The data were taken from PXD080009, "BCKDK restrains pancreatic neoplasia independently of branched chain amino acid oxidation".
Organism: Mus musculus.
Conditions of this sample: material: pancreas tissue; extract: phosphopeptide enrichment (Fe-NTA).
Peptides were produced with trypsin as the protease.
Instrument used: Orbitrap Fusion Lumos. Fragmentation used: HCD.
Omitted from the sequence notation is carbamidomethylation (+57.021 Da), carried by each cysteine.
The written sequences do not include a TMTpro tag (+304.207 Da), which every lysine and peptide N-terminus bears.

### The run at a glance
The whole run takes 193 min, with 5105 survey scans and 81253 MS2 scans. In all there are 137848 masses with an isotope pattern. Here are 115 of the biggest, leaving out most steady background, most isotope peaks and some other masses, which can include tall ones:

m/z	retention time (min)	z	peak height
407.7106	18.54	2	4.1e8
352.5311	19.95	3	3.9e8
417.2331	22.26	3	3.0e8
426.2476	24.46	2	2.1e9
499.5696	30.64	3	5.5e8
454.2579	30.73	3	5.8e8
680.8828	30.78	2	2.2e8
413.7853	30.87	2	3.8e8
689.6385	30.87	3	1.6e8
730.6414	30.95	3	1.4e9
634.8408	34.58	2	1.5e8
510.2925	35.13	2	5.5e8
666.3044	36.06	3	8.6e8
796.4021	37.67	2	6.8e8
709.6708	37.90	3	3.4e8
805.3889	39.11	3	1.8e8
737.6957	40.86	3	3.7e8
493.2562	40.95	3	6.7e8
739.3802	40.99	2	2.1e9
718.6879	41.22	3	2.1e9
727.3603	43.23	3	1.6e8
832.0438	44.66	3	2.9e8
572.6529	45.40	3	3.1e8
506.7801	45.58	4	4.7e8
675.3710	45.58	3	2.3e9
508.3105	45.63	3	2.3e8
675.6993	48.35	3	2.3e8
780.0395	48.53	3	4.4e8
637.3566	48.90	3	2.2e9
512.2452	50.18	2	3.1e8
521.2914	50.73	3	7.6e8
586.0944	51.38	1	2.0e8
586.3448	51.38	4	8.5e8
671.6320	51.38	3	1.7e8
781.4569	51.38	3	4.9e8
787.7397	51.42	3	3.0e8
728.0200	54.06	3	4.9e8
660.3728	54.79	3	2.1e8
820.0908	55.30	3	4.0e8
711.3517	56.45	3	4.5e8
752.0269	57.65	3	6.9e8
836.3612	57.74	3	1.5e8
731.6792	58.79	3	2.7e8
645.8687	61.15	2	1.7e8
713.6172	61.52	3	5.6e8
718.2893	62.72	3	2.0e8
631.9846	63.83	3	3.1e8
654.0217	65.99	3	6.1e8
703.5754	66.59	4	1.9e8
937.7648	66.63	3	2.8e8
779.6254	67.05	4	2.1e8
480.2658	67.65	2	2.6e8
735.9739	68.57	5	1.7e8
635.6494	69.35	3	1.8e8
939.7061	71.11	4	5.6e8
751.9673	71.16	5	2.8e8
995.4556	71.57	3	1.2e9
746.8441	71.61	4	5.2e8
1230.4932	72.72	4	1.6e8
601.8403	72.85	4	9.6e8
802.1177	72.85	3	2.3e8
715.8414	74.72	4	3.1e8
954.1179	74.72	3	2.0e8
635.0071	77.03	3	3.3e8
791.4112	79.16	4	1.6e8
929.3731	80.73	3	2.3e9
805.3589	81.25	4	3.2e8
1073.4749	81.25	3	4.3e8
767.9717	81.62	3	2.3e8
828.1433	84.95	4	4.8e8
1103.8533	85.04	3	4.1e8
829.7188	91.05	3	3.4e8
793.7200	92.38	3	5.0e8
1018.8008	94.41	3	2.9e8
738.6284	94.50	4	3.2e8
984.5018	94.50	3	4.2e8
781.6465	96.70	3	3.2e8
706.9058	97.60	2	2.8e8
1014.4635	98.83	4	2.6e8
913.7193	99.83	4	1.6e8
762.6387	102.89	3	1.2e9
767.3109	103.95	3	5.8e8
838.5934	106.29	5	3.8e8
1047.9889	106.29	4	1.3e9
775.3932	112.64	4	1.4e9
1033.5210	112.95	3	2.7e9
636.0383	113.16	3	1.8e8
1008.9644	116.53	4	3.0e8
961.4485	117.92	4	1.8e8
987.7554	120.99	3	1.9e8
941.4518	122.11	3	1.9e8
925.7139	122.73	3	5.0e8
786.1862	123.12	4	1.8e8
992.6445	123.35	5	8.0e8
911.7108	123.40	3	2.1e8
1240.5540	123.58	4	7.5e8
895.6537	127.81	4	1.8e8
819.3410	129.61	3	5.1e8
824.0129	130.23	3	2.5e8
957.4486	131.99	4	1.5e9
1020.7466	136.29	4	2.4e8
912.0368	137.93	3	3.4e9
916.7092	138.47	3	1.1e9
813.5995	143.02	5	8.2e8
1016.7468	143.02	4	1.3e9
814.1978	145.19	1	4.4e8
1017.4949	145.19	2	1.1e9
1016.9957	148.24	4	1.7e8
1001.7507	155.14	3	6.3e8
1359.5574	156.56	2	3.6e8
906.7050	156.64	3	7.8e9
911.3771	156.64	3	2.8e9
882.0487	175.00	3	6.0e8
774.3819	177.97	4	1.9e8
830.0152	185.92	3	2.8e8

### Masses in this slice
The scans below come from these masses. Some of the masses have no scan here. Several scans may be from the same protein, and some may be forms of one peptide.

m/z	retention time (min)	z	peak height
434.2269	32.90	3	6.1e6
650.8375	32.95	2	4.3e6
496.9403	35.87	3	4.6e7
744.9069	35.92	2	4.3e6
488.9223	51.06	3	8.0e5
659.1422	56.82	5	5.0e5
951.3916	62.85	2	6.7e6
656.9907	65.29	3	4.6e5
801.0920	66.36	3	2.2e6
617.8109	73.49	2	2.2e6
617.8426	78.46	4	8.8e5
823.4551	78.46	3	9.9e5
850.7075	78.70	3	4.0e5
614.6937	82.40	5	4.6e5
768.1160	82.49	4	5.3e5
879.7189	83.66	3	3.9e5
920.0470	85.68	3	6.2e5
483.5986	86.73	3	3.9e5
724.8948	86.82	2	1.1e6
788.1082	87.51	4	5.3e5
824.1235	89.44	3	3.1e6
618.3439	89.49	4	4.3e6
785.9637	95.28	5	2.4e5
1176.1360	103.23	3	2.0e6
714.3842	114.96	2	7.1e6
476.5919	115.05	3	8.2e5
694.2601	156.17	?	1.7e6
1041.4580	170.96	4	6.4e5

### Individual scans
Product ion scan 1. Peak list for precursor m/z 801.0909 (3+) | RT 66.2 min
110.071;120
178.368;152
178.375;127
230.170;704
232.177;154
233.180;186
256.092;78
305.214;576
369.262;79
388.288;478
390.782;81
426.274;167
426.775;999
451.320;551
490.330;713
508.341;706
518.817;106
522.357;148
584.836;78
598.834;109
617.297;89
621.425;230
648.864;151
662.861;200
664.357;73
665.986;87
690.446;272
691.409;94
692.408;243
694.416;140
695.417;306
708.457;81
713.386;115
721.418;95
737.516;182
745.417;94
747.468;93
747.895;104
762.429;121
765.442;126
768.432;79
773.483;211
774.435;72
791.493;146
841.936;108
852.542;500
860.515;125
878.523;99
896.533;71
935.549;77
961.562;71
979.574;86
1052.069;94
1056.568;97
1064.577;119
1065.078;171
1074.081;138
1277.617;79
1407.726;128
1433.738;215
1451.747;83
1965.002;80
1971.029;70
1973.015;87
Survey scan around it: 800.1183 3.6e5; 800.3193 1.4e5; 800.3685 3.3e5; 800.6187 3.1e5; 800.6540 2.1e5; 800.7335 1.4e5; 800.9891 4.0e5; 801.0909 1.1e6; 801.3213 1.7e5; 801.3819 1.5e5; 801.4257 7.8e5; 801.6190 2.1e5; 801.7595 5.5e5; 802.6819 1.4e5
Plausible peptides:
1) KDPSCQTS(+79.97)TSLGK (0.40)
2) KDPSCQTSTS(+79.97)LGK (0.30)
3) KDPSCQTST(+79.97)SLGK (0.25)
4) KDPSCQT(+79.97)STSLGK (0.05)
The doubt is over which residue is modified.
Fragment matches (top candidate):
mz,ion
451.320,y(1)
508.341,y(2)
621.425,y(3)
708.457,y(4)
737.516,b(1)
369.262,b(1)^2
852.542,b(2)
426.775,b(2)^2
518.817,b(4)^2
598.834,b(5)^2
662.861,b(6)^2
713.386,b(7)^2
490.330,y(2)-H2O
690.446,y(4)-H2O
791.493,y(5)-H2O
878.523,y(6)-H3PO4
979.574,y(7)-H3PO4
1451.747,y(11)-H3PO4
747.895,b(8)-H3PO4^2
841.936,b(10)-H3PO4^2
768.432,precursor-H3PO4^3
305.214,intact tag

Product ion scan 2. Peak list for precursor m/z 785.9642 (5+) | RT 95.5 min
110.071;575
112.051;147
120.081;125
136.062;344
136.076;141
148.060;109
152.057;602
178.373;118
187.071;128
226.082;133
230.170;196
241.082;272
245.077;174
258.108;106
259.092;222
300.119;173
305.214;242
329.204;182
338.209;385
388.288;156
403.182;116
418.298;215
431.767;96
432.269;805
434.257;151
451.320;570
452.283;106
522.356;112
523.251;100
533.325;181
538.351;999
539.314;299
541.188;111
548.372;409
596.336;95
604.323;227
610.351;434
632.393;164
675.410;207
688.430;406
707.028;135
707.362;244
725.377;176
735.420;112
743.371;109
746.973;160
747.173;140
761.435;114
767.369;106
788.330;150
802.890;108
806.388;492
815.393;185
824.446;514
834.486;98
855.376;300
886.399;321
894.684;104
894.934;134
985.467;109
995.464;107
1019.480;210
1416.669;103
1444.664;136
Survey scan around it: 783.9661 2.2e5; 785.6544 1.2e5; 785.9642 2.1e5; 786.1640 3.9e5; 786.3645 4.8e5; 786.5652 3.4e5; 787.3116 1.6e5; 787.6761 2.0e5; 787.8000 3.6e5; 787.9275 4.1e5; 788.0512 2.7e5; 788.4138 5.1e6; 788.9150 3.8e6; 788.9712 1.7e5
Plausible peptides:
1) LYQDTRGS(+79.97)YGS(+79.97)DPEEEEYRQQLAAHSK (0.35)
2) LYQDT(+79.97)RGSYGS(+79.97)DPEEEEYRQQLAAHSK (0.15)
3) LYQDTRGS(+79.97)YGSDPEEEEY(+79.97)RQQLAAHSK (0.15)
4) LYQDTRGS(+79.97)Y(+79.97)GSDPEEEEYRQQLAAHSK (0.10)
The doubt is over which residue is modified.
Fragment matches (top candidate):
mz,ion
451.320,y(1)
538.351,y(2)
675.410,y(3)
338.209,y(3)^2
707.028,y(15)^3
418.298,b(1)
824.446,b(4)
329.204,y(3)-H2O^2
604.323,b(8)-H3PO4^2
855.376,b(12)-H3PO4^2
110.071,imm. H
136.076,imm. Y
305.214,intact tag
707.362,y(15)^3+i

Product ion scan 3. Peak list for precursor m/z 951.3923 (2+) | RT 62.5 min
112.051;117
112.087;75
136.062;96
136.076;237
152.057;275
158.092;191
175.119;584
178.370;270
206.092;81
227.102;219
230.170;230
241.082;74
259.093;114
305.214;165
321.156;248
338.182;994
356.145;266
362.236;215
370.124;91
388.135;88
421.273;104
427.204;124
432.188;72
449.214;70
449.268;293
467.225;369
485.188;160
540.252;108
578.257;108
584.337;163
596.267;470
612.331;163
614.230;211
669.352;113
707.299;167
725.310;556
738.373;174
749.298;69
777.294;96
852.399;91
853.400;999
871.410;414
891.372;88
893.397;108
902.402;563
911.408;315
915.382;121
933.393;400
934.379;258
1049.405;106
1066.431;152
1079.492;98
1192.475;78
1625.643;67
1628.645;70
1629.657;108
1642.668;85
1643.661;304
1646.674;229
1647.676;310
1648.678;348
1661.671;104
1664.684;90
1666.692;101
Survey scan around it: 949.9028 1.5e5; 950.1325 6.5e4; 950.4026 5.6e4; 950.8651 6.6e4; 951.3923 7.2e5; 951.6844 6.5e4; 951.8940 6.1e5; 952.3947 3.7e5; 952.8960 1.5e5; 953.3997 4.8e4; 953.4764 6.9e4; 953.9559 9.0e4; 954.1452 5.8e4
Plausible peptides:
1) GSYGS(+79.97)DPEEEEYR (0.99)
Fragment matches:
mz,ion
175.119,y(1)
338.182,y(2)
467.225,y(3)
596.267,y(4)
725.310,y(5)
1066.431,y(8)
362.236,b(1)
449.268,b(2)
612.331,b(3)
669.352,b(4)
158.092,y(1)-NH3
321.156,y(2)-NH3
449.214,y(3)-H2O
578.257,y(4)-H2O
707.299,y(5)-H2O
933.393,y(7)-H2O
934.379,y(7)-NH3
1049.405,y(8)-NH3
1192.475,y(10)-H3PO4
738.373,b(5)-H3PO4
853.400,b(6)-H3PO4
1079.492,b(8)-H3PO4
421.273,a(2)
584.337,a(3)
902.402,precursor-H3PO4^2
227.102,internal PE
241.082,internal EE-H2O
259.093,internal EE
356.145,internal PEE
370.124,internal EEE-H2O
388.135,internal EEE
485.188,internal PEEE
614.230,internal PEEEE
777.294,internal PEEEEY
112.087,imm. R-NH3
136.076,imm. Y
305.214,intact tag

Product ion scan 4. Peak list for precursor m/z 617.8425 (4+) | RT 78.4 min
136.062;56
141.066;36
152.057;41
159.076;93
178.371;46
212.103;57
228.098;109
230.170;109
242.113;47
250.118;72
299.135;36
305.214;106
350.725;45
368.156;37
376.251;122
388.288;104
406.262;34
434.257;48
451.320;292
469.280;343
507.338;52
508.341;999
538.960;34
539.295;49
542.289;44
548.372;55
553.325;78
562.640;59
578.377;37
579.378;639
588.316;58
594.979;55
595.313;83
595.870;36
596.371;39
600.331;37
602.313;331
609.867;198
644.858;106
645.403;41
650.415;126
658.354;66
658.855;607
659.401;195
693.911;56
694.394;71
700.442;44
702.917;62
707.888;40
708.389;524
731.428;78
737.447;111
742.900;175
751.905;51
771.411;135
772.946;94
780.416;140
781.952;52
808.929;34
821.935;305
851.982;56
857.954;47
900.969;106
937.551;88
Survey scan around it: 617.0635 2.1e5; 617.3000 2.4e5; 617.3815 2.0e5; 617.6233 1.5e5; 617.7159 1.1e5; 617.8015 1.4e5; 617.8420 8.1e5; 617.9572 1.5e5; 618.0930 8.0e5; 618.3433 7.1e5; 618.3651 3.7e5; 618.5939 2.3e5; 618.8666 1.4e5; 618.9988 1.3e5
Plausible peptides:
1) APARPAS(+79.97)PALVSGTASAAGK (0.99)
Fragment matches:
mz,ion
451.320,y(1)
508.341,y(2)
579.378,y(3)
650.415,y(4)
737.447,y(5)
376.251,b(1)
700.442,b(4)
350.725,b(4)^2
602.313,b(9)^2
658.855,b(10)^2
708.389,b(11)^2
751.905,b(12)^2
780.416,b(13)^2
937.551,b(7)-H3PO4
469.280,b(7)-H3PO4^2
553.325,b(9)-H3PO4^2
609.867,b(10)-H3PO4^2
659.401,b(11)-H3PO4^2
702.917,b(12)-H3PO4^2
742.900,b(12)-H2O^2
731.428,b(13)-H3PO4^2
771.411,b(13)-H2O^2
781.952,b(14)-H3PO4^2
821.935,b(14)-H2O^2
900.969,b(16)-H2O^2
141.066,internal GT-H2O
159.076,internal GT
305.214,intact tag

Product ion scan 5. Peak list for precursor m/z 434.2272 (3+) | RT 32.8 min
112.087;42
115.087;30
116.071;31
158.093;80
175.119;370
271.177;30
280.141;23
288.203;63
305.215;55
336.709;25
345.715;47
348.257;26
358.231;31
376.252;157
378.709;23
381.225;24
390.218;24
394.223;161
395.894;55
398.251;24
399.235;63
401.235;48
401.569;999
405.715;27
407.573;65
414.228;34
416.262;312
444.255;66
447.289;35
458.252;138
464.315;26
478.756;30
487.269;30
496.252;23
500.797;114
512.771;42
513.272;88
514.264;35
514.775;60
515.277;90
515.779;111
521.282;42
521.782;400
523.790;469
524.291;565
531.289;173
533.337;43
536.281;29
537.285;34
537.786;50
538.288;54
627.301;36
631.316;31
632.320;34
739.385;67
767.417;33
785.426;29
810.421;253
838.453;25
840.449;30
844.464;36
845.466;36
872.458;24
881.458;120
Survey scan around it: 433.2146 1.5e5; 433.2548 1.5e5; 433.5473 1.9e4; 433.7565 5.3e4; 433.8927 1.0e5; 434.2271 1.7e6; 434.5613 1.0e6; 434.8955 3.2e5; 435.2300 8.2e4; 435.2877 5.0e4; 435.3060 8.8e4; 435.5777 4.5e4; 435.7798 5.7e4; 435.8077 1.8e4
Plausible peptides:
1) AAS(+79.97)RDQLR (0.99)
Fragment matches:
mz,ion
175.119,y(1)
288.203,y(2)
416.262,y(3)
531.289,y(4)
376.252,b(1)
447.289,b(2)
158.093,y(1)-NH3
271.177,y(2)-NH3
398.251,y(3)-H2O
399.235,y(3)-NH3
514.264,y(4)-NH3
378.709,y(6)-H3PO4^2
414.228,y(7)-H3PO4^2
336.709,b(4)-H3PO4^2
394.223,b(5)-H3PO4^2
458.252,b(6)-H3PO4^2
348.257,a(1)
401.569,precursor-H3PO4^3
112.087,imm. R-NH3
305.215,intact tag

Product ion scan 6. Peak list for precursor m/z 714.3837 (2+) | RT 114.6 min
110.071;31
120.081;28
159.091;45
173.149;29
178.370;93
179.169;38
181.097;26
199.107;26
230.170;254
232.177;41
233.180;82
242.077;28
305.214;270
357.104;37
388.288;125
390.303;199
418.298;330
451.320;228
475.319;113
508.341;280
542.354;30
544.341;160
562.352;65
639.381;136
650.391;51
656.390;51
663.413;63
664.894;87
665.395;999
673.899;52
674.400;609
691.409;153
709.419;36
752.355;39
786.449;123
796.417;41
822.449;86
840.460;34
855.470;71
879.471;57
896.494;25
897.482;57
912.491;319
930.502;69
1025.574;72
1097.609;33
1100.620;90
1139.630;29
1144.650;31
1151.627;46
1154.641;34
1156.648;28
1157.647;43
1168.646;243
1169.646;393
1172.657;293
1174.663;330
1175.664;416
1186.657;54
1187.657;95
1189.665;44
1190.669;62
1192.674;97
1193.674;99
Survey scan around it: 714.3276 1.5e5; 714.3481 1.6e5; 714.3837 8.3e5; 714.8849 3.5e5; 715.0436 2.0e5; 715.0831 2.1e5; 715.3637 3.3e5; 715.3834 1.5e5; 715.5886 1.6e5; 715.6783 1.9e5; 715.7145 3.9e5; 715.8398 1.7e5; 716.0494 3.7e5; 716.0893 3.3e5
Plausible peptides:
1) IGS(+79.97)FMGK (0.99)
Fragment matches:
mz,ion
451.320,y(1)
508.341,y(2)
639.381,y(3)
786.449,y(4)
418.298,b(1)
475.319,b(2)
855.470,y(5)-H3PO4
912.491,y(6)-H3PO4
544.341,b(3)-H3PO4
691.409,b(4)-H3PO4
822.449,b(5)-H3PO4
879.471,b(6)-H3PO4
390.303,a(1)
665.395,precursor-H3PO4^2
120.081,imm. F
305.214,intact tag

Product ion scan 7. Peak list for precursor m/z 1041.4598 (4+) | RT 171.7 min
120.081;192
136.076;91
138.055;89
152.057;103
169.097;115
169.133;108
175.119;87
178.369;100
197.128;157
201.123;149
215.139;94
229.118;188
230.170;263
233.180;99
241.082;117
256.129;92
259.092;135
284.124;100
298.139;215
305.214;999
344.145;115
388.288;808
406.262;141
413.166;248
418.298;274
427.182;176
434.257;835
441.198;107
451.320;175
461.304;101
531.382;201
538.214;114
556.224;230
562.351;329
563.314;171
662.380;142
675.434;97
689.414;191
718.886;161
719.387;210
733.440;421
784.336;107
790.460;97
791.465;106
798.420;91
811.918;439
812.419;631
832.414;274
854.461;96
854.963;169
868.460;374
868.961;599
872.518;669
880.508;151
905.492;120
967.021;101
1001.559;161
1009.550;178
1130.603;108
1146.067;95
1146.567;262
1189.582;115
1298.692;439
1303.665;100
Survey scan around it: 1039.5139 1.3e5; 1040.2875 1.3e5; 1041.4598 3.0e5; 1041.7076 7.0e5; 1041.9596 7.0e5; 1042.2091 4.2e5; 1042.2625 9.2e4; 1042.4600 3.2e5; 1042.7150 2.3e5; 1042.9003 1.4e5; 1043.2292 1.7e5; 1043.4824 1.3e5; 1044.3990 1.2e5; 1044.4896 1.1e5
Plausible peptides:
1) LISDFEDT(+79.97)DGEGGAYT(+79.97)DNELEEPAEEPLVSSITR (0.50)
2) LISDFEDT(+79.97)DGEGGAY(+79.97)TDNELEEPAEEPLVSSITR (0.30)
3) LISDFEDTDGEGGAY(+79.97)T(+79.97)DNELEEPAEEPLVSSITR (0.10)
The doubt is over which residue is modified.
Fragment matches (top candidate):
mz,ion
175.119,y(1)
563.314,y(5)
662.380,y(6)
872.518,y(8)
1001.559,y(9)
1130.603,y(10)
1298.692,y(12)
418.298,b(1)
531.382,b(2)
733.440,b(4)
880.508,b(5)
1009.550,b(6)
298.139,internal EPA
427.182,internal EEPA
120.081,imm. F
136.076,imm. Y
305.214,intact tag

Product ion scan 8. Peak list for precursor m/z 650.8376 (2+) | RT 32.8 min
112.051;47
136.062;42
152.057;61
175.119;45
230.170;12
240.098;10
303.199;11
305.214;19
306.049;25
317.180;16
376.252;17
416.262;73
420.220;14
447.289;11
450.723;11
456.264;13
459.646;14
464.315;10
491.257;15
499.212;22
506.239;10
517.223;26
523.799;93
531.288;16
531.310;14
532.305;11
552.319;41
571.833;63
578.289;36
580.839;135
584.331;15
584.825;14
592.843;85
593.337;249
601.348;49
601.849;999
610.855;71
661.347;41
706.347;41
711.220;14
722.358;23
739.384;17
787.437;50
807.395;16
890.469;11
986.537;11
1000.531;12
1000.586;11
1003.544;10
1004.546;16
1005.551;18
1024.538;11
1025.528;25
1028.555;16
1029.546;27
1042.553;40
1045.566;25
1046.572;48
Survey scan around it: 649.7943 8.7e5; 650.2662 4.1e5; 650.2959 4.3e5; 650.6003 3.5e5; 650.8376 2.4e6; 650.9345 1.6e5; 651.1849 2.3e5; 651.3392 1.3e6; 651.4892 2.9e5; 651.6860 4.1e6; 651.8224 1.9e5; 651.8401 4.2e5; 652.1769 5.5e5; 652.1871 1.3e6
The same neutral mass as scan 5, at another charge and at about the same time. The peaks in common include scan 5's b(1), b(2), y(1), y(3) and y(4).
Plausible peptides:
1) AAS(+79.97)RDQLR (0.99)
Fragment matches:
mz,ion
175.119,y(1)
416.262,y(3)
531.288,y(4)
376.252,b(1)
447.289,b(2)
787.437,b(5)-H3PO4
601.849,precursor-H3PO4^2
305.214,intact tag

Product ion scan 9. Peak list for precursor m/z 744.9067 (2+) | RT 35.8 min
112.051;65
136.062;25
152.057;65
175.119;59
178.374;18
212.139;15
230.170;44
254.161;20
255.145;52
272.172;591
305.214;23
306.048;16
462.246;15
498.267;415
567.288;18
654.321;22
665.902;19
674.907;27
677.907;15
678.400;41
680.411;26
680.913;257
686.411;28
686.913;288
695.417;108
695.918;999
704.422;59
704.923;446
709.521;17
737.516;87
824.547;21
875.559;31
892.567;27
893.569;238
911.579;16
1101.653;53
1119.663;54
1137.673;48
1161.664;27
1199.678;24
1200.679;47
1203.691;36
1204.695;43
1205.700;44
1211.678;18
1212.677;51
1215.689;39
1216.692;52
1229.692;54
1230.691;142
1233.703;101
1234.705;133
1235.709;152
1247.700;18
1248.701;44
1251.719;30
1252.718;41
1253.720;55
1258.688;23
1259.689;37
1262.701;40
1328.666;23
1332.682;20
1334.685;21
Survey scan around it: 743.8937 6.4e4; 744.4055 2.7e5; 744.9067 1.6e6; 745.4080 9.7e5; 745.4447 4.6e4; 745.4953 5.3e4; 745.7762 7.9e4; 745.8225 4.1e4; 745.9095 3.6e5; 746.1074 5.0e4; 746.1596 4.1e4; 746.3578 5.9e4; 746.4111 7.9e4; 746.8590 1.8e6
Plausible peptides:
1) KSS(+79.97)PEPR (0.98)
Fragment matches:
mz,ion
175.119,y(1)
272.172,y(2)
498.267,y(4)
737.516,b(1)
824.547,b(2)
254.161,y(2)-H2O
255.145,y(2)-NH3
567.288,y(5)-H3PO4
654.321,y(6)-H3PO4
893.569,b(3)-H3PO4
1119.663,b(5)-H3PO4
709.521,a(1)
695.918,precursor-H3PO4^2
305.214,intact tag

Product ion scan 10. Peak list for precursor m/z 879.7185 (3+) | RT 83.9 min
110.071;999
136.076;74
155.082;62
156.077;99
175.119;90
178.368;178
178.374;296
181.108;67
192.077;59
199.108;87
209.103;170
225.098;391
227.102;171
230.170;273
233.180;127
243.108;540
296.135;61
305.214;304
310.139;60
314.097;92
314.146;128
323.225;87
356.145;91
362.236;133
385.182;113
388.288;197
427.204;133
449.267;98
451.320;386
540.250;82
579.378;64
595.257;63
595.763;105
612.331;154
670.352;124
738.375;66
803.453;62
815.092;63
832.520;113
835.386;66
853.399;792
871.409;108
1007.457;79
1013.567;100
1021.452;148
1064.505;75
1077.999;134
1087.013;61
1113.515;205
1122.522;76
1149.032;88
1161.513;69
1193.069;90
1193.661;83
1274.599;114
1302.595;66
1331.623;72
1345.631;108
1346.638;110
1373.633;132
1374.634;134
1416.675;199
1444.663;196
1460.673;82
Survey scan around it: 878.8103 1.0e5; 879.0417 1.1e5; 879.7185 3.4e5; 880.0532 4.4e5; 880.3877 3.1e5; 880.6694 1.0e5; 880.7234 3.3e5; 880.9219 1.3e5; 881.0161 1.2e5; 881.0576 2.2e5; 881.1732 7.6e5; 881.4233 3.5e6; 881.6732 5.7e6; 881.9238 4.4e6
Compared with scan 3, this peptide measures about 735.36 Da heavier. Recurring here: scan 3's b(1), b(2) and b(3). Moved by the same mass: that scan's y(4) to 1331.623 (y(11) here), y(5) to 1460.673 (y(12) here).
Plausible peptides:
1) GSYGS(+79.97)DPEEEEYRQQLAAHS (0.99)
Fragment matches:
mz,ion
243.108,y(2)
314.146,y(3)
385.182,y(4)
1331.623,y(11)
1460.673,y(12)
362.236,b(1)
449.267,b(2)
612.331,b(3)
225.098,y(2)-H2O
296.135,y(3)-H2O
738.375,b(5)-H3PO4
853.399,b(6)-H3PO4
1021.452,b(15)-H3PO4^2
1077.999,b(16)-H3PO4^2
1113.515,b(17)-H3PO4^2
1149.032,b(18)-H3PO4^2
181.108,internal AH-CO
199.108,internal PE-CO
209.103,internal AH
227.102,internal PE
356.145,internal PEE
110.071,imm. H
136.076,imm. Y
305.214,intact tag

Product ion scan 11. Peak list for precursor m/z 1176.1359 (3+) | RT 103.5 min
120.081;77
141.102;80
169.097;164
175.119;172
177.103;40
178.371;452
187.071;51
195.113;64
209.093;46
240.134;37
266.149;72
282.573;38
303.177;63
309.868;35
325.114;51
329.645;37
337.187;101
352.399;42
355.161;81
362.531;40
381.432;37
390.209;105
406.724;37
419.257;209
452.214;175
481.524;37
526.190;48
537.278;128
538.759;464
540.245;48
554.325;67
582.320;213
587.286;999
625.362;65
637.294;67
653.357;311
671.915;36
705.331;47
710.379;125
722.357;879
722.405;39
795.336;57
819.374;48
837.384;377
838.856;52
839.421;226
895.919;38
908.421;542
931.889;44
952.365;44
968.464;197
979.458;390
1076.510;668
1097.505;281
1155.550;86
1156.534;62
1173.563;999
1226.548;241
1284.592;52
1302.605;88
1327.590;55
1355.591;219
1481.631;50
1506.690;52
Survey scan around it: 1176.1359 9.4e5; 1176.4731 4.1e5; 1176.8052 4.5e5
Plausible peptides: no confident match

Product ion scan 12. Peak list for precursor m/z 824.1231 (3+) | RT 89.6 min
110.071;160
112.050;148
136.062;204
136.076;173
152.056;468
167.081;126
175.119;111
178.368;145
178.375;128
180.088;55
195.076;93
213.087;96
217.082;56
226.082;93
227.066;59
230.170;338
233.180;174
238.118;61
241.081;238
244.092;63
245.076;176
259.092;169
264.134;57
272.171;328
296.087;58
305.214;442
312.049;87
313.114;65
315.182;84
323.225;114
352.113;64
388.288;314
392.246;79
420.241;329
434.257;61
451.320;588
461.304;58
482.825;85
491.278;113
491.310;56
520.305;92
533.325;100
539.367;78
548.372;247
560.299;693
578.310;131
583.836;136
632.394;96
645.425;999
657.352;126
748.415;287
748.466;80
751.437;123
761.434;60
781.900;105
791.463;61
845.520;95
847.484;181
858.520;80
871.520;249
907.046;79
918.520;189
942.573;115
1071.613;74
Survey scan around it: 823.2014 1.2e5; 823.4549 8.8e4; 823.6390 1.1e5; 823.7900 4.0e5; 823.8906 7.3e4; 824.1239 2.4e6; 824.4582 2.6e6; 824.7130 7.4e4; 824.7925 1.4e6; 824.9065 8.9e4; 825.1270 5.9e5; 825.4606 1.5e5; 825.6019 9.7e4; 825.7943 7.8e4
Plausible peptides:
1) DAS(+79.97)PPPAFKPEPPK (0.99)
Fragment matches:
mz,ion
451.320,y(1)
548.372,y(2)
645.425,y(3)
871.520,y(5)
858.520,y(10)^2
907.046,y(11)^2
420.241,b(1)
491.278,b(2)
560.299,b(3)-H3PO4
657.352,b(4)-H3PO4
751.437,b(9)-H3PO4^2
392.246,a(1)
791.463,precursor-H3PO4^3
748.466,internal PAFK
845.520,internal PPAFK
942.573,internal PPPAFK
305.214,intact tag

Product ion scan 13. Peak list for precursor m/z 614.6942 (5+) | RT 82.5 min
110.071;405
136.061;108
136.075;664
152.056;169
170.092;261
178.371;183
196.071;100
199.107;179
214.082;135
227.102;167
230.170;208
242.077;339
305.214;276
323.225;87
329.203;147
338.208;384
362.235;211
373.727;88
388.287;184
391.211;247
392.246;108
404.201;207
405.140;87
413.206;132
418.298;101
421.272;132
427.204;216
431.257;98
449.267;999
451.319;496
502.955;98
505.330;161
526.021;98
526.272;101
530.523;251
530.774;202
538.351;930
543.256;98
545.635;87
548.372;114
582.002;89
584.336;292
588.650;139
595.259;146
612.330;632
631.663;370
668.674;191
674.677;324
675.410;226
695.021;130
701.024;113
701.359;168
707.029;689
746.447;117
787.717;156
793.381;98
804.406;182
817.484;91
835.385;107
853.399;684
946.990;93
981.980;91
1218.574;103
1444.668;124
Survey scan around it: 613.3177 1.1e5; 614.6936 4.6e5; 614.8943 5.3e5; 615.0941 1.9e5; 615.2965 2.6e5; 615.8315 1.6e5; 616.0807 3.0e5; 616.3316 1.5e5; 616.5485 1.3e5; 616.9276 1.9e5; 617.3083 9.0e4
Compared with scan 10, this peptide measures about 432.30 Da heavier. The peaks in common include scan 10's b(1), b(2) and b(3). Moved by the same mass: scan 10's y(2) to 675.410 (y(3) here), y(3) to 746.447 (y(4) here), y(4) to 817.484 (y(5) here).
Plausible peptides:
1) GSYGS(+79.97)DPEEEEYRQQLAAHSK (0.99)
Fragment matches:
mz,ion
451.319,y(1)
538.351,y(2)
675.410,y(3)
338.208,y(3)^2
746.447,y(4)
373.727,y(4)^2
817.484,y(5)
545.635,y(11)^3
588.650,y(12)^3
946.990,y(13)^2
631.663,y(13)^3
674.677,y(14)^3
707.029,y(15)^3
362.235,b(1)
449.267,b(2)
612.330,b(3)
329.203,y(3)-H2O^2
431.257,b(2)-H2O
853.399,b(6)-H3PO4
421.272,a(2)
584.336,a(3)
199.107,internal PE-CO
227.102,internal PE
110.071,imm. H
136.075,imm. Y
305.214,intact tag

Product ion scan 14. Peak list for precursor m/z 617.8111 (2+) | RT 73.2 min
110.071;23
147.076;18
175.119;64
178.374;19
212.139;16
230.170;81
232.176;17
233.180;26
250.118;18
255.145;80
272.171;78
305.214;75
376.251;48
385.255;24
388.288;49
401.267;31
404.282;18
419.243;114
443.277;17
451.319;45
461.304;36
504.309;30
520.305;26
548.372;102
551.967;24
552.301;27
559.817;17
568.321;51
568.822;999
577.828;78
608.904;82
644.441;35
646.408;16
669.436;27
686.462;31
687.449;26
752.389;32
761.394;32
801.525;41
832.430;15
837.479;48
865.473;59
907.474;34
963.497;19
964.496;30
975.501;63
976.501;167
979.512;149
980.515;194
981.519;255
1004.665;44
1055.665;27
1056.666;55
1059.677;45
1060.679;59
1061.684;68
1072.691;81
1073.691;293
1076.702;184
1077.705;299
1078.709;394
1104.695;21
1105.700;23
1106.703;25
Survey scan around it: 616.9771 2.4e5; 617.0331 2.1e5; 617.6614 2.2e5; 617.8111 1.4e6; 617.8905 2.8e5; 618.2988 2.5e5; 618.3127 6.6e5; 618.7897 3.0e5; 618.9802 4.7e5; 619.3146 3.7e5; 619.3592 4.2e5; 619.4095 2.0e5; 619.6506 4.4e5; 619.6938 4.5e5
Plausible peptides:
1) AGSYS(+79.97)LPR (0.98)
Fragment matches:
mz,ion
175.119,y(1)
272.171,y(2)
385.255,y(3)
376.251,b(1)
520.305,b(3)
255.145,y(2)-NH3
761.394,y(7)-H3PO4
752.389,b(5)-H3PO4
865.473,b(6)-H3PO4
568.822,precursor-H3PO4^2
305.214,intact tag

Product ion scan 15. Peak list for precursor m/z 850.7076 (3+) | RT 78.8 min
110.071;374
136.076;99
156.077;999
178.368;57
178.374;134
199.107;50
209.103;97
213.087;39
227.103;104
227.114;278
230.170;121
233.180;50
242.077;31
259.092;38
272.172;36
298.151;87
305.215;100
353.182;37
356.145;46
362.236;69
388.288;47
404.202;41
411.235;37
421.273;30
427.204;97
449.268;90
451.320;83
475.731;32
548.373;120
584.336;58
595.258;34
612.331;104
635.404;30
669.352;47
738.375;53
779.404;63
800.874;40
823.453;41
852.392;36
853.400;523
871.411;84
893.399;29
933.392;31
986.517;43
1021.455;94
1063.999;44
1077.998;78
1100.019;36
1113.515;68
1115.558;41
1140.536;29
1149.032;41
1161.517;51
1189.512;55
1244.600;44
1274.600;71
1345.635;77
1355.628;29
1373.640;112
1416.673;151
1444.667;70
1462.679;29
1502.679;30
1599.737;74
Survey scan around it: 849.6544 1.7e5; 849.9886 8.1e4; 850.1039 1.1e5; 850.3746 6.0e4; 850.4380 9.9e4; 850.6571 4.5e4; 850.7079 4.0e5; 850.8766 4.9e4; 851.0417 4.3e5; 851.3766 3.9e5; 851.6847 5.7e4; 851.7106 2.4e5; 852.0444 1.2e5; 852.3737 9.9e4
Compared with scan 10, the neutral mass is about 87.03 Da lighter. Shared peaks include that scan's b(1), b(2) and b(3). Shifted by that mass: scan 10's y(2) to 156.077 (y(1) here), y(3) to 227.114 (y(2) here), y(4) to 298.151 (y(3) here), y(11) to 1244.600 (y(10) here), y(12) to 1373.640 (y(11) here).
Plausible peptides:
1) GSYGS(+79.97)DPEEEEYRQQLAAH (0.99)
Fragment matches:
mz,ion
156.077,y(1)
227.114,y(2)
298.151,y(3)
411.235,y(4)
823.453,y(7)
986.517,y(8)
1115.558,y(9)
1244.600,y(10)
1373.640,y(11)
1502.679,y(12)
1599.737,y(13)
362.236,b(1)
449.268,b(2)
612.331,b(3)
669.352,b(4)
209.103,y(2)-H2O
1355.628,y(11)-H2O
738.375,b(5)-H3PO4
853.400,b(6)-H3PO4
893.399,b(13)-H3PO4^2
1021.455,b(15)-H3PO4^2
1077.998,b(16)-H3PO4^2
1113.515,b(17)-H3PO4^2
1149.032,b(18)-H3PO4^2
1189.512,b(18)-NH3^2
421.273,a(2)
584.336,a(3)
199.107,internal PE-CO
213.087,internal DP
227.103,internal PE
259.092,internal EE
356.145,internal PEE
110.071,imm. H
136.076,imm. Y
305.215,intact tag

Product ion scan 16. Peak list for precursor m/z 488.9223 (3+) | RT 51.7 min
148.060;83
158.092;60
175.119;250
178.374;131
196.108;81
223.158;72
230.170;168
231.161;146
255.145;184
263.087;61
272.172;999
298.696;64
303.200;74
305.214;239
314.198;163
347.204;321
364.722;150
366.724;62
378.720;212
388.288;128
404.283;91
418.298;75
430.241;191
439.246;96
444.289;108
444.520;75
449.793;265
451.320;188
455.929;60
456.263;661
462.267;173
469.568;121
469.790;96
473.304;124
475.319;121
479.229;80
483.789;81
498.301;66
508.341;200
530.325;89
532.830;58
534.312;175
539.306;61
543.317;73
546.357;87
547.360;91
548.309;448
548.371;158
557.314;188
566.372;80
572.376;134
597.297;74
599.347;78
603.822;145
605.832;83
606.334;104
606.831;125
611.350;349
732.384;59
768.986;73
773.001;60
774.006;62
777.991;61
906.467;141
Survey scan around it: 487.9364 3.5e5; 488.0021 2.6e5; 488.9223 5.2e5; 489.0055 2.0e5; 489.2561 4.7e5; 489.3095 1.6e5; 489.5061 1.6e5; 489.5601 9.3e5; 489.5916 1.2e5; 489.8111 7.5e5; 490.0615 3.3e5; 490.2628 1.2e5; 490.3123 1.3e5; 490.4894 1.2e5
Plausible peptides:
1) RPS(+79.97)EPLEPR (0.99)
Fragment matches:
mz,ion
175.119,y(1)
272.172,y(2)
611.350,y(5)
231.161,b(1)^2
597.297,b(7)^2
158.092,y(1)-NH3
255.145,y(2)-NH3
906.467,y(8)-H3PO4
314.198,b(3)-H3PO4^2
378.720,b(4)-H3PO4^2
483.789,b(6)-H3PO4^2
548.309,b(7)-H3PO4^2
456.263,precursor-H3PO4^3
305.214,intact tag

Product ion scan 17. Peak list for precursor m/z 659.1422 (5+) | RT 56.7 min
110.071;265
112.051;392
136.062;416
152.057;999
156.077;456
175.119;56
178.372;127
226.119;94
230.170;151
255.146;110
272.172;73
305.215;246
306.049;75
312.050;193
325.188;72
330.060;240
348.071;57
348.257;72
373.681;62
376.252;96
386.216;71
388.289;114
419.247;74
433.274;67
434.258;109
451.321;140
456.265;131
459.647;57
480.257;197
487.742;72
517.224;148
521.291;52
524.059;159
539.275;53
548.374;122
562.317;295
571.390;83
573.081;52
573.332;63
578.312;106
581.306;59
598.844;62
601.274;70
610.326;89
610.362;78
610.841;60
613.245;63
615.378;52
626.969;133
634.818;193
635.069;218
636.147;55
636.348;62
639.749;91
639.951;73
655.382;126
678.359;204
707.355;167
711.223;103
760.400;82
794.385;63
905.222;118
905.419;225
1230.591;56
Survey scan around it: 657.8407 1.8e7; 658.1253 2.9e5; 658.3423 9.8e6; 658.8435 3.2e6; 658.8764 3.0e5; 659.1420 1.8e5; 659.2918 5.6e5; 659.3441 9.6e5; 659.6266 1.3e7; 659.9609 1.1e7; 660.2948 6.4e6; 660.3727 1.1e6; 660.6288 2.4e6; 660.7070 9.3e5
Plausible peptides:
1) ESGEES(+79.97)PPKKPGEQTHTPQVH (0.98)
Fragment matches:
mz,ion
156.077,y(1)
255.146,y(2)
480.257,y(4)
581.306,y(5)
1230.591,y(11)
434.258,b(1)
521.291,b(2)
578.312,b(3)
707.355,b(4)
905.419,b(6)-H3PO4
325.188,internal PQV
110.071,imm. H
305.215,intact tag

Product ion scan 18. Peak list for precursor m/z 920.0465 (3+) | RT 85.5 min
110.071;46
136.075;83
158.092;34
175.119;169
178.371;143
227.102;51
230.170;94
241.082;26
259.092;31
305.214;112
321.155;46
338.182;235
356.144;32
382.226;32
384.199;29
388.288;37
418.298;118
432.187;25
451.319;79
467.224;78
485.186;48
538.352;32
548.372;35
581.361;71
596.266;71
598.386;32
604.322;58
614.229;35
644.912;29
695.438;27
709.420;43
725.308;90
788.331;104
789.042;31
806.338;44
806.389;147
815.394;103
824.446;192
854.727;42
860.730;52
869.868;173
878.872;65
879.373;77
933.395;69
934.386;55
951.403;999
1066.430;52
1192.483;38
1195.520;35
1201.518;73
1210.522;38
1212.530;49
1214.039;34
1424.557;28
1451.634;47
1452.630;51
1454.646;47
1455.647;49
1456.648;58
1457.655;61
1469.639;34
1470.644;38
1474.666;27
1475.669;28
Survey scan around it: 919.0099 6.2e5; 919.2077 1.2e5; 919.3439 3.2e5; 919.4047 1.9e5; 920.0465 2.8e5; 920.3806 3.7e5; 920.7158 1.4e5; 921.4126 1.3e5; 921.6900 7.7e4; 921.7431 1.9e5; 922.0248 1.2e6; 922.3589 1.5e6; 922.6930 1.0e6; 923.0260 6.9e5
Relative to scan 3, this peptide measures about 856.35 Da heavier. The peaks in common include that scan's y(1), y(2), y(3), y(4), y(5) and y(8).
Plausible peptides:
1) LYQDTRGS(+79.97)YGS(+79.97)DPEEEEYR (0.55)
2) LYQDT(+79.97)RGSYGS(+79.97)DPEEEEYR (0.25)
3) LYQDTRGS(+79.97)Y(+79.97)GSDPEEEEYR (0.10)
The doubt is over which residue is modified.
Fragment matches (top candidate):
mz,ion
175.119,y(1)
338.182,y(2)
467.224,y(3)
596.266,y(4)
725.308,y(5)
951.403,y(7)
1066.430,y(8)
418.298,b(1)
581.361,b(2)
709.420,b(3)
824.446,b(4)
158.092,y(1)-NH3
321.155,y(2)-NH3
933.395,y(7)-H2O
1192.483,y(10)-H3PO4
604.322,b(8)-H3PO4^2
227.102,internal PE
241.082,internal EE-H2O
259.092,internal EE
356.144,internal PEE
485.186,internal PEEE
614.229,internal PEEEE
136.075,imm. Y
305.214,intact tag

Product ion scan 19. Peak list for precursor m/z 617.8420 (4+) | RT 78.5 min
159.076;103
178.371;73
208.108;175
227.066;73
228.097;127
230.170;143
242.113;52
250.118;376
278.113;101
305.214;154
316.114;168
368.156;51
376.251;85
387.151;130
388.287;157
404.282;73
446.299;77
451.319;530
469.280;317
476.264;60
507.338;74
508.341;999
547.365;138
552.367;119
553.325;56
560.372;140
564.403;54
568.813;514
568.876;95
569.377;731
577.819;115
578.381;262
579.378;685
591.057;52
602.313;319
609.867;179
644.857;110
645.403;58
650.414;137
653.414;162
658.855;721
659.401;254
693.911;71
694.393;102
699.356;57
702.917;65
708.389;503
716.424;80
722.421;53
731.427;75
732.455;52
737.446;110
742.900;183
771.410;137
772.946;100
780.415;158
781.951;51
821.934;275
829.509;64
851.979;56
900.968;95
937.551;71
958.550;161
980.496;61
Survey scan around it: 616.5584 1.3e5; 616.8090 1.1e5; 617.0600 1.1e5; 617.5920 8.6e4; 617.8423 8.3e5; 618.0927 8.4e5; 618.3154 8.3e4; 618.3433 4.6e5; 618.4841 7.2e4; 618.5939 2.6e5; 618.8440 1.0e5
Same precursor as scan 4 and at about the same time. The peaks in common include that scan's b(10)^2, b(11)^2, b(13)^2, y(1), y(2), y(3), y(4) and y(5).
Plausible peptides:
1) APARPAS(+79.97)PALVSGTASAAGK (0.99)
Fragment matches:
mz,ion
451.319,y(1)
508.341,y(2)
579.378,y(3)
650.414,y(4)
737.446,y(5)
376.251,b(1)
602.313,b(9)^2
658.855,b(10)^2
708.389,b(11)^2
780.415,b(13)^2
937.551,b(7)-H3PO4
469.280,b(7)-H3PO4^2
553.325,b(9)-H3PO4^2
609.867,b(10)-H3PO4^2
659.401,b(11)-H3PO4^2
702.917,b(12)-H3PO4^2
742.900,b(12)-H2O^2
731.427,b(13)-H3PO4^2
771.410,b(13)-H2O^2
781.951,b(14)-H3PO4^2
821.934,b(14)-H2O^2
900.968,b(16)-H2O^2
159.076,internal GT
305.214,intact tag

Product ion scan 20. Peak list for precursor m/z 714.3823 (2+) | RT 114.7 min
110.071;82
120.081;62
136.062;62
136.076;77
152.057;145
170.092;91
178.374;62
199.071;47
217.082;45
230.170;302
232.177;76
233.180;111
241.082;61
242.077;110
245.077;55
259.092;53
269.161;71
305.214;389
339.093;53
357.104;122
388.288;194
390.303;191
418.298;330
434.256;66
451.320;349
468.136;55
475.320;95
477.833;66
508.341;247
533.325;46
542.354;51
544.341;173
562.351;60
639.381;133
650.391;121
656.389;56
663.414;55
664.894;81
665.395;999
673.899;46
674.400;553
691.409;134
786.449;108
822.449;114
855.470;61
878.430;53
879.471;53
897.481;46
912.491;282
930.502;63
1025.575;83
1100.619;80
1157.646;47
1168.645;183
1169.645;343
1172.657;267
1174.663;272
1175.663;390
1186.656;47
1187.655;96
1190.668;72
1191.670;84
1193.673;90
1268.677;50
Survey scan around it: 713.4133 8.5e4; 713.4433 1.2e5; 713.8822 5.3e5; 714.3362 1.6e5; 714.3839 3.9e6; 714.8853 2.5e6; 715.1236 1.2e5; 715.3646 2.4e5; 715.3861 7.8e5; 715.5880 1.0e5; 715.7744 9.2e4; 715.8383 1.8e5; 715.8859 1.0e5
The same precursor as scan 6 and at about the same time. Shared peaks include that scan's b(1), b(2), y(1), y(2), y(3) and y(4).
Plausible peptides:
1) IGS(+79.97)FMGK (0.99)
Fragment matches:
mz,ion
451.320,y(1)
508.341,y(2)
639.381,y(3)
786.449,y(4)
418.298,b(1)
475.320,b(2)
855.470,y(5)-H3PO4
912.491,y(6)-H3PO4
544.341,b(3)-H3PO4
691.409,b(4)-H3PO4
822.449,b(5)-H3PO4
879.471,b(6)-H3PO4
390.303,a(1)
665.395,precursor-H3PO4^2
120.081,imm. F
305.214,intact tag

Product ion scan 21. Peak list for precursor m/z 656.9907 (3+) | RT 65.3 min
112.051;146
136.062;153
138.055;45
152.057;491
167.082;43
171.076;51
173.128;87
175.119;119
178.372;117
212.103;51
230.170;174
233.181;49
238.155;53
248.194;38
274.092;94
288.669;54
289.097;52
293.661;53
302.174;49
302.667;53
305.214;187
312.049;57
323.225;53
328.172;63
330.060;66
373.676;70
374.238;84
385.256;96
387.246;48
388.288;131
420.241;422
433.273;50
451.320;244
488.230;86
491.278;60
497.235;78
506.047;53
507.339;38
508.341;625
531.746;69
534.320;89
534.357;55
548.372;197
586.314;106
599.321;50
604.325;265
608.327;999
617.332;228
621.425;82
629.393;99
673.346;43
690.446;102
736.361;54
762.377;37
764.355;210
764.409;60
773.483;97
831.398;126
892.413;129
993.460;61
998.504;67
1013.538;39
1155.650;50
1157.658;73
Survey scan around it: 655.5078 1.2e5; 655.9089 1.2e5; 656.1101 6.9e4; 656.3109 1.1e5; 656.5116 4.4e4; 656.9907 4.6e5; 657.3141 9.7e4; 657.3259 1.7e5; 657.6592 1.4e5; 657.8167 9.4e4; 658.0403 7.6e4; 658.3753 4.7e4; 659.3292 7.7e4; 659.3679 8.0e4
Plausible peptides:
1) DPSCQTS(+79.97)TSLGK (0.45)
2) DPSCQTSTS(+79.97)LGK (0.45)
3) DPSCQTST(+79.97)SLGK (0.05)
The doubt is over which residue is modified.
Fragment matches (top candidate):
mz,ion
451.320,y(1)
508.341,y(2)
621.425,y(3)
420.241,b(1)
604.325,b(3)
764.355,b(4)
892.413,b(5)
993.460,b(6)
690.446,y(4)-H2O
586.314,b(3)-H2O
736.361,a(4)
305.214,intact tag

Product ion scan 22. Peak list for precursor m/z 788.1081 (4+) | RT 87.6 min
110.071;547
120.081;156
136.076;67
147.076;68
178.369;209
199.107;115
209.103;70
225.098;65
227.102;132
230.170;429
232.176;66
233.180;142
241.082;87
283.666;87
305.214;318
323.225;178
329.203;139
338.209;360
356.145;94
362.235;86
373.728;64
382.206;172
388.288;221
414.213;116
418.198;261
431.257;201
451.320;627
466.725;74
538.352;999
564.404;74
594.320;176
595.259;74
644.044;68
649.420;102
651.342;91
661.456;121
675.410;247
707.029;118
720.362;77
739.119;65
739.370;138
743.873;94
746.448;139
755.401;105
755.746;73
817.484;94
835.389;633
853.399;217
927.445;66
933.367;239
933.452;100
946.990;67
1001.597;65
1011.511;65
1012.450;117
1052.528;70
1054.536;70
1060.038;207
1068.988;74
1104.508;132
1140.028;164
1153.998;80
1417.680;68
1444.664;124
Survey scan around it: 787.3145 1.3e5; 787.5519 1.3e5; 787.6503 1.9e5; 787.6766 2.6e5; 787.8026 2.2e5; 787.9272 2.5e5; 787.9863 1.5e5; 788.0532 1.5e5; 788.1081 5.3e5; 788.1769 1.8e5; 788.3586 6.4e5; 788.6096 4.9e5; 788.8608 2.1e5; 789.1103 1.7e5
Relative to scan 13, this peptide measures about 79.97 Da heavier. Recurring here: that scan's y(2), y(3), y(3)^2, y(4), y(4)^2, y(5), y(13)^2 and y(15)^3.
Plausible peptides:
1) GS(+79.97)YGS(+79.97)DPEEEEYRQQLAAHSK (0.99)
Fragment matches:
mz,ion
451.320,y(1)
538.352,y(2)
675.410,y(3)
338.209,y(3)^2
746.448,y(4)
373.728,y(4)^2
817.484,y(5)
946.990,y(13)^2
1011.511,y(14)^2
1060.038,y(15)^2
707.029,y(15)^3
362.235,b(1)
329.203,y(3)-H2O^2
431.257,b(2)-H3PO4
594.320,b(3)-H3PO4
651.342,b(4)-H3PO4
933.367,b(6)-H3PO4
199.107,internal PE-CO
209.103,internal AH
225.098,internal HS
227.102,internal PE
356.145,internal PEE
110.071,imm. H
136.076,imm. Y
305.214,intact tag

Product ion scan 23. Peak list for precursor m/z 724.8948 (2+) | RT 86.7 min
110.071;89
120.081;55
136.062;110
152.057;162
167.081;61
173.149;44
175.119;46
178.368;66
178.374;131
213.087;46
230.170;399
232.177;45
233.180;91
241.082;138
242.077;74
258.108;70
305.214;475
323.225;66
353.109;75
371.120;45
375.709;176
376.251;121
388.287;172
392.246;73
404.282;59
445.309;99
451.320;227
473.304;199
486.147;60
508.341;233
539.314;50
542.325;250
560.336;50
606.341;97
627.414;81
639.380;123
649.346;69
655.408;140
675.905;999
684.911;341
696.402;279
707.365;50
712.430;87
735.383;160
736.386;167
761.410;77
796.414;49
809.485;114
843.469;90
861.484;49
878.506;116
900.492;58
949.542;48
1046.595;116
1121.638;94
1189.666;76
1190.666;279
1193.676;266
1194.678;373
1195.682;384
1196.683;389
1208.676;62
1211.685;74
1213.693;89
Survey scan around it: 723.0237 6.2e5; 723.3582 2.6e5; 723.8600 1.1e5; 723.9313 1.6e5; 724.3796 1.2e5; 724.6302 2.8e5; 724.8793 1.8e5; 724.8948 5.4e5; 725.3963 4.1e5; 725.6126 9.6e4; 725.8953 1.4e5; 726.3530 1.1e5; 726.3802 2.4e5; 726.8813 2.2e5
Plausible peptides:
1) PAS(+79.97)LGMGK (0.99)
Fragment matches:
mz,ion
451.320,y(1)
508.341,y(2)
639.380,y(3)
696.402,y(4)
809.485,y(5)
473.304,b(2)
878.506,y(6)-H3PO4
949.542,y(7)-H3PO4
542.325,b(3)-H3PO4
655.408,b(4)-H3PO4
712.430,b(5)-H3PO4
843.469,b(6)-H3PO4
900.492,b(7)-H3PO4
445.309,a(2)
675.905,precursor-H3PO4^2
305.214,intact tag

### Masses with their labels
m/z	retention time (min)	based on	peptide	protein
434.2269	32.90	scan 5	AAS(+79.97)RDQLR	Tjp2
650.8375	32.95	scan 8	AAS(+79.97)RDQLR	Tjp2
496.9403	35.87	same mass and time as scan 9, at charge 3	KSS(+79.97)PEPR	Tjp2
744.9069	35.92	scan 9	KSS(+79.97)PEPR	Tjp2
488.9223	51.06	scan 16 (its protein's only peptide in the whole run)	RPS(+79.97)EPLEPR	Rufy3 (or a close relative) (rests on one peptide)
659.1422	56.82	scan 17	ESGEES(+79.97)PPKKPGEQTHTPQVH	Sarg
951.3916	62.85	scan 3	GSYGS(+79.97)DPEEEEYR	Tjp2
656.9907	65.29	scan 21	DPSCQTS(+79.97)TSLGK (site uncertain)	Sarg
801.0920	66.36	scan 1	KDPSCQTS(+79.97)TSLGK (site uncertain)	Sarg
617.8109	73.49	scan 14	AGSYS(+79.97)LPR	Sarg
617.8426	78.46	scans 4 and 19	APARPAS(+79.97)PALVSGTASAAGK	Sarg
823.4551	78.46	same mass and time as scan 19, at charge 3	APARPAS(+79.97)PALVSGTASAAGK	Sarg
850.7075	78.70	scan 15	GSYGS(+79.97)DPEEEEYRQQLAAH	Tjp2
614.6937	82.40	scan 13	GSYGS(+79.97)DPEEEEYRQQLAAHSK	Tjp2
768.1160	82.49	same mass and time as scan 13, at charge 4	GSYGS(+79.97)DPEEEEYRQQLAAHSK	Tjp2
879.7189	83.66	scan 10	GSYGS(+79.97)DPEEEEYRQQLAAHS	Tjp2
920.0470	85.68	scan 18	LYQDTRGS(+79.97)YGS(+79.97)DPEEEEYR (site uncertain)	Tjp2
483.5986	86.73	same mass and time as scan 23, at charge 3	PAS(+79.97)LGMGK	Sarg
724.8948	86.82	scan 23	PAS(+79.97)LGMGK	Sarg
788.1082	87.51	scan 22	GS(+79.97)YGS(+79.97)DPEEEEYRQQLAAHSK	Tjp2
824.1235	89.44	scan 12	DAS(+79.97)PPPAFKPEPPK	Tjp2
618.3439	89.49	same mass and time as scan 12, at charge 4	DAS(+79.97)PPPAFKPEPPK	Tjp2
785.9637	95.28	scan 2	LYQDTRGS(+79.97)YGS(+79.97)DPEEEEYRQQLAAHSK (only a guess)	Tjp2, if the peptide is right
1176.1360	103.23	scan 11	not assigned	-
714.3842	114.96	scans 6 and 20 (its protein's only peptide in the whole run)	IGS(+79.97)FMGK	Upk3b (rests on one peptide)
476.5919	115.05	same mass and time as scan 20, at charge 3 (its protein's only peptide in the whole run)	IGS(+79.97)FMGK	Upk3b (rests on one peptide)
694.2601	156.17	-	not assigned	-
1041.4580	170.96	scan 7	LISDFEDT(+79.97)DGEGGAYT(+79.97)DNELEEPAEEPLVSSITR (site uncertain)	Tjp2

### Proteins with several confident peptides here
- Scans 1, 4, 14, 17, 19, 21 and 23: 6 peptides of Specifically androgen-regulated gene protein (Sarg, Q8BI29). These scans cover residues 128-135, 212-232, 391-410, 504-516 and 535-542 of its 606 residues.
- Scans 3, 5, 7, 8, 9, 10, 12, 13, 15, 18 and 22: 9 peptides of Tight junction protein 2 (Tjp2, Q9Z0U1). These scans cover residues 900-933, 946-952, 958-979 and 1126-1152 of its 1167 residues. Scan 2 may belong here too.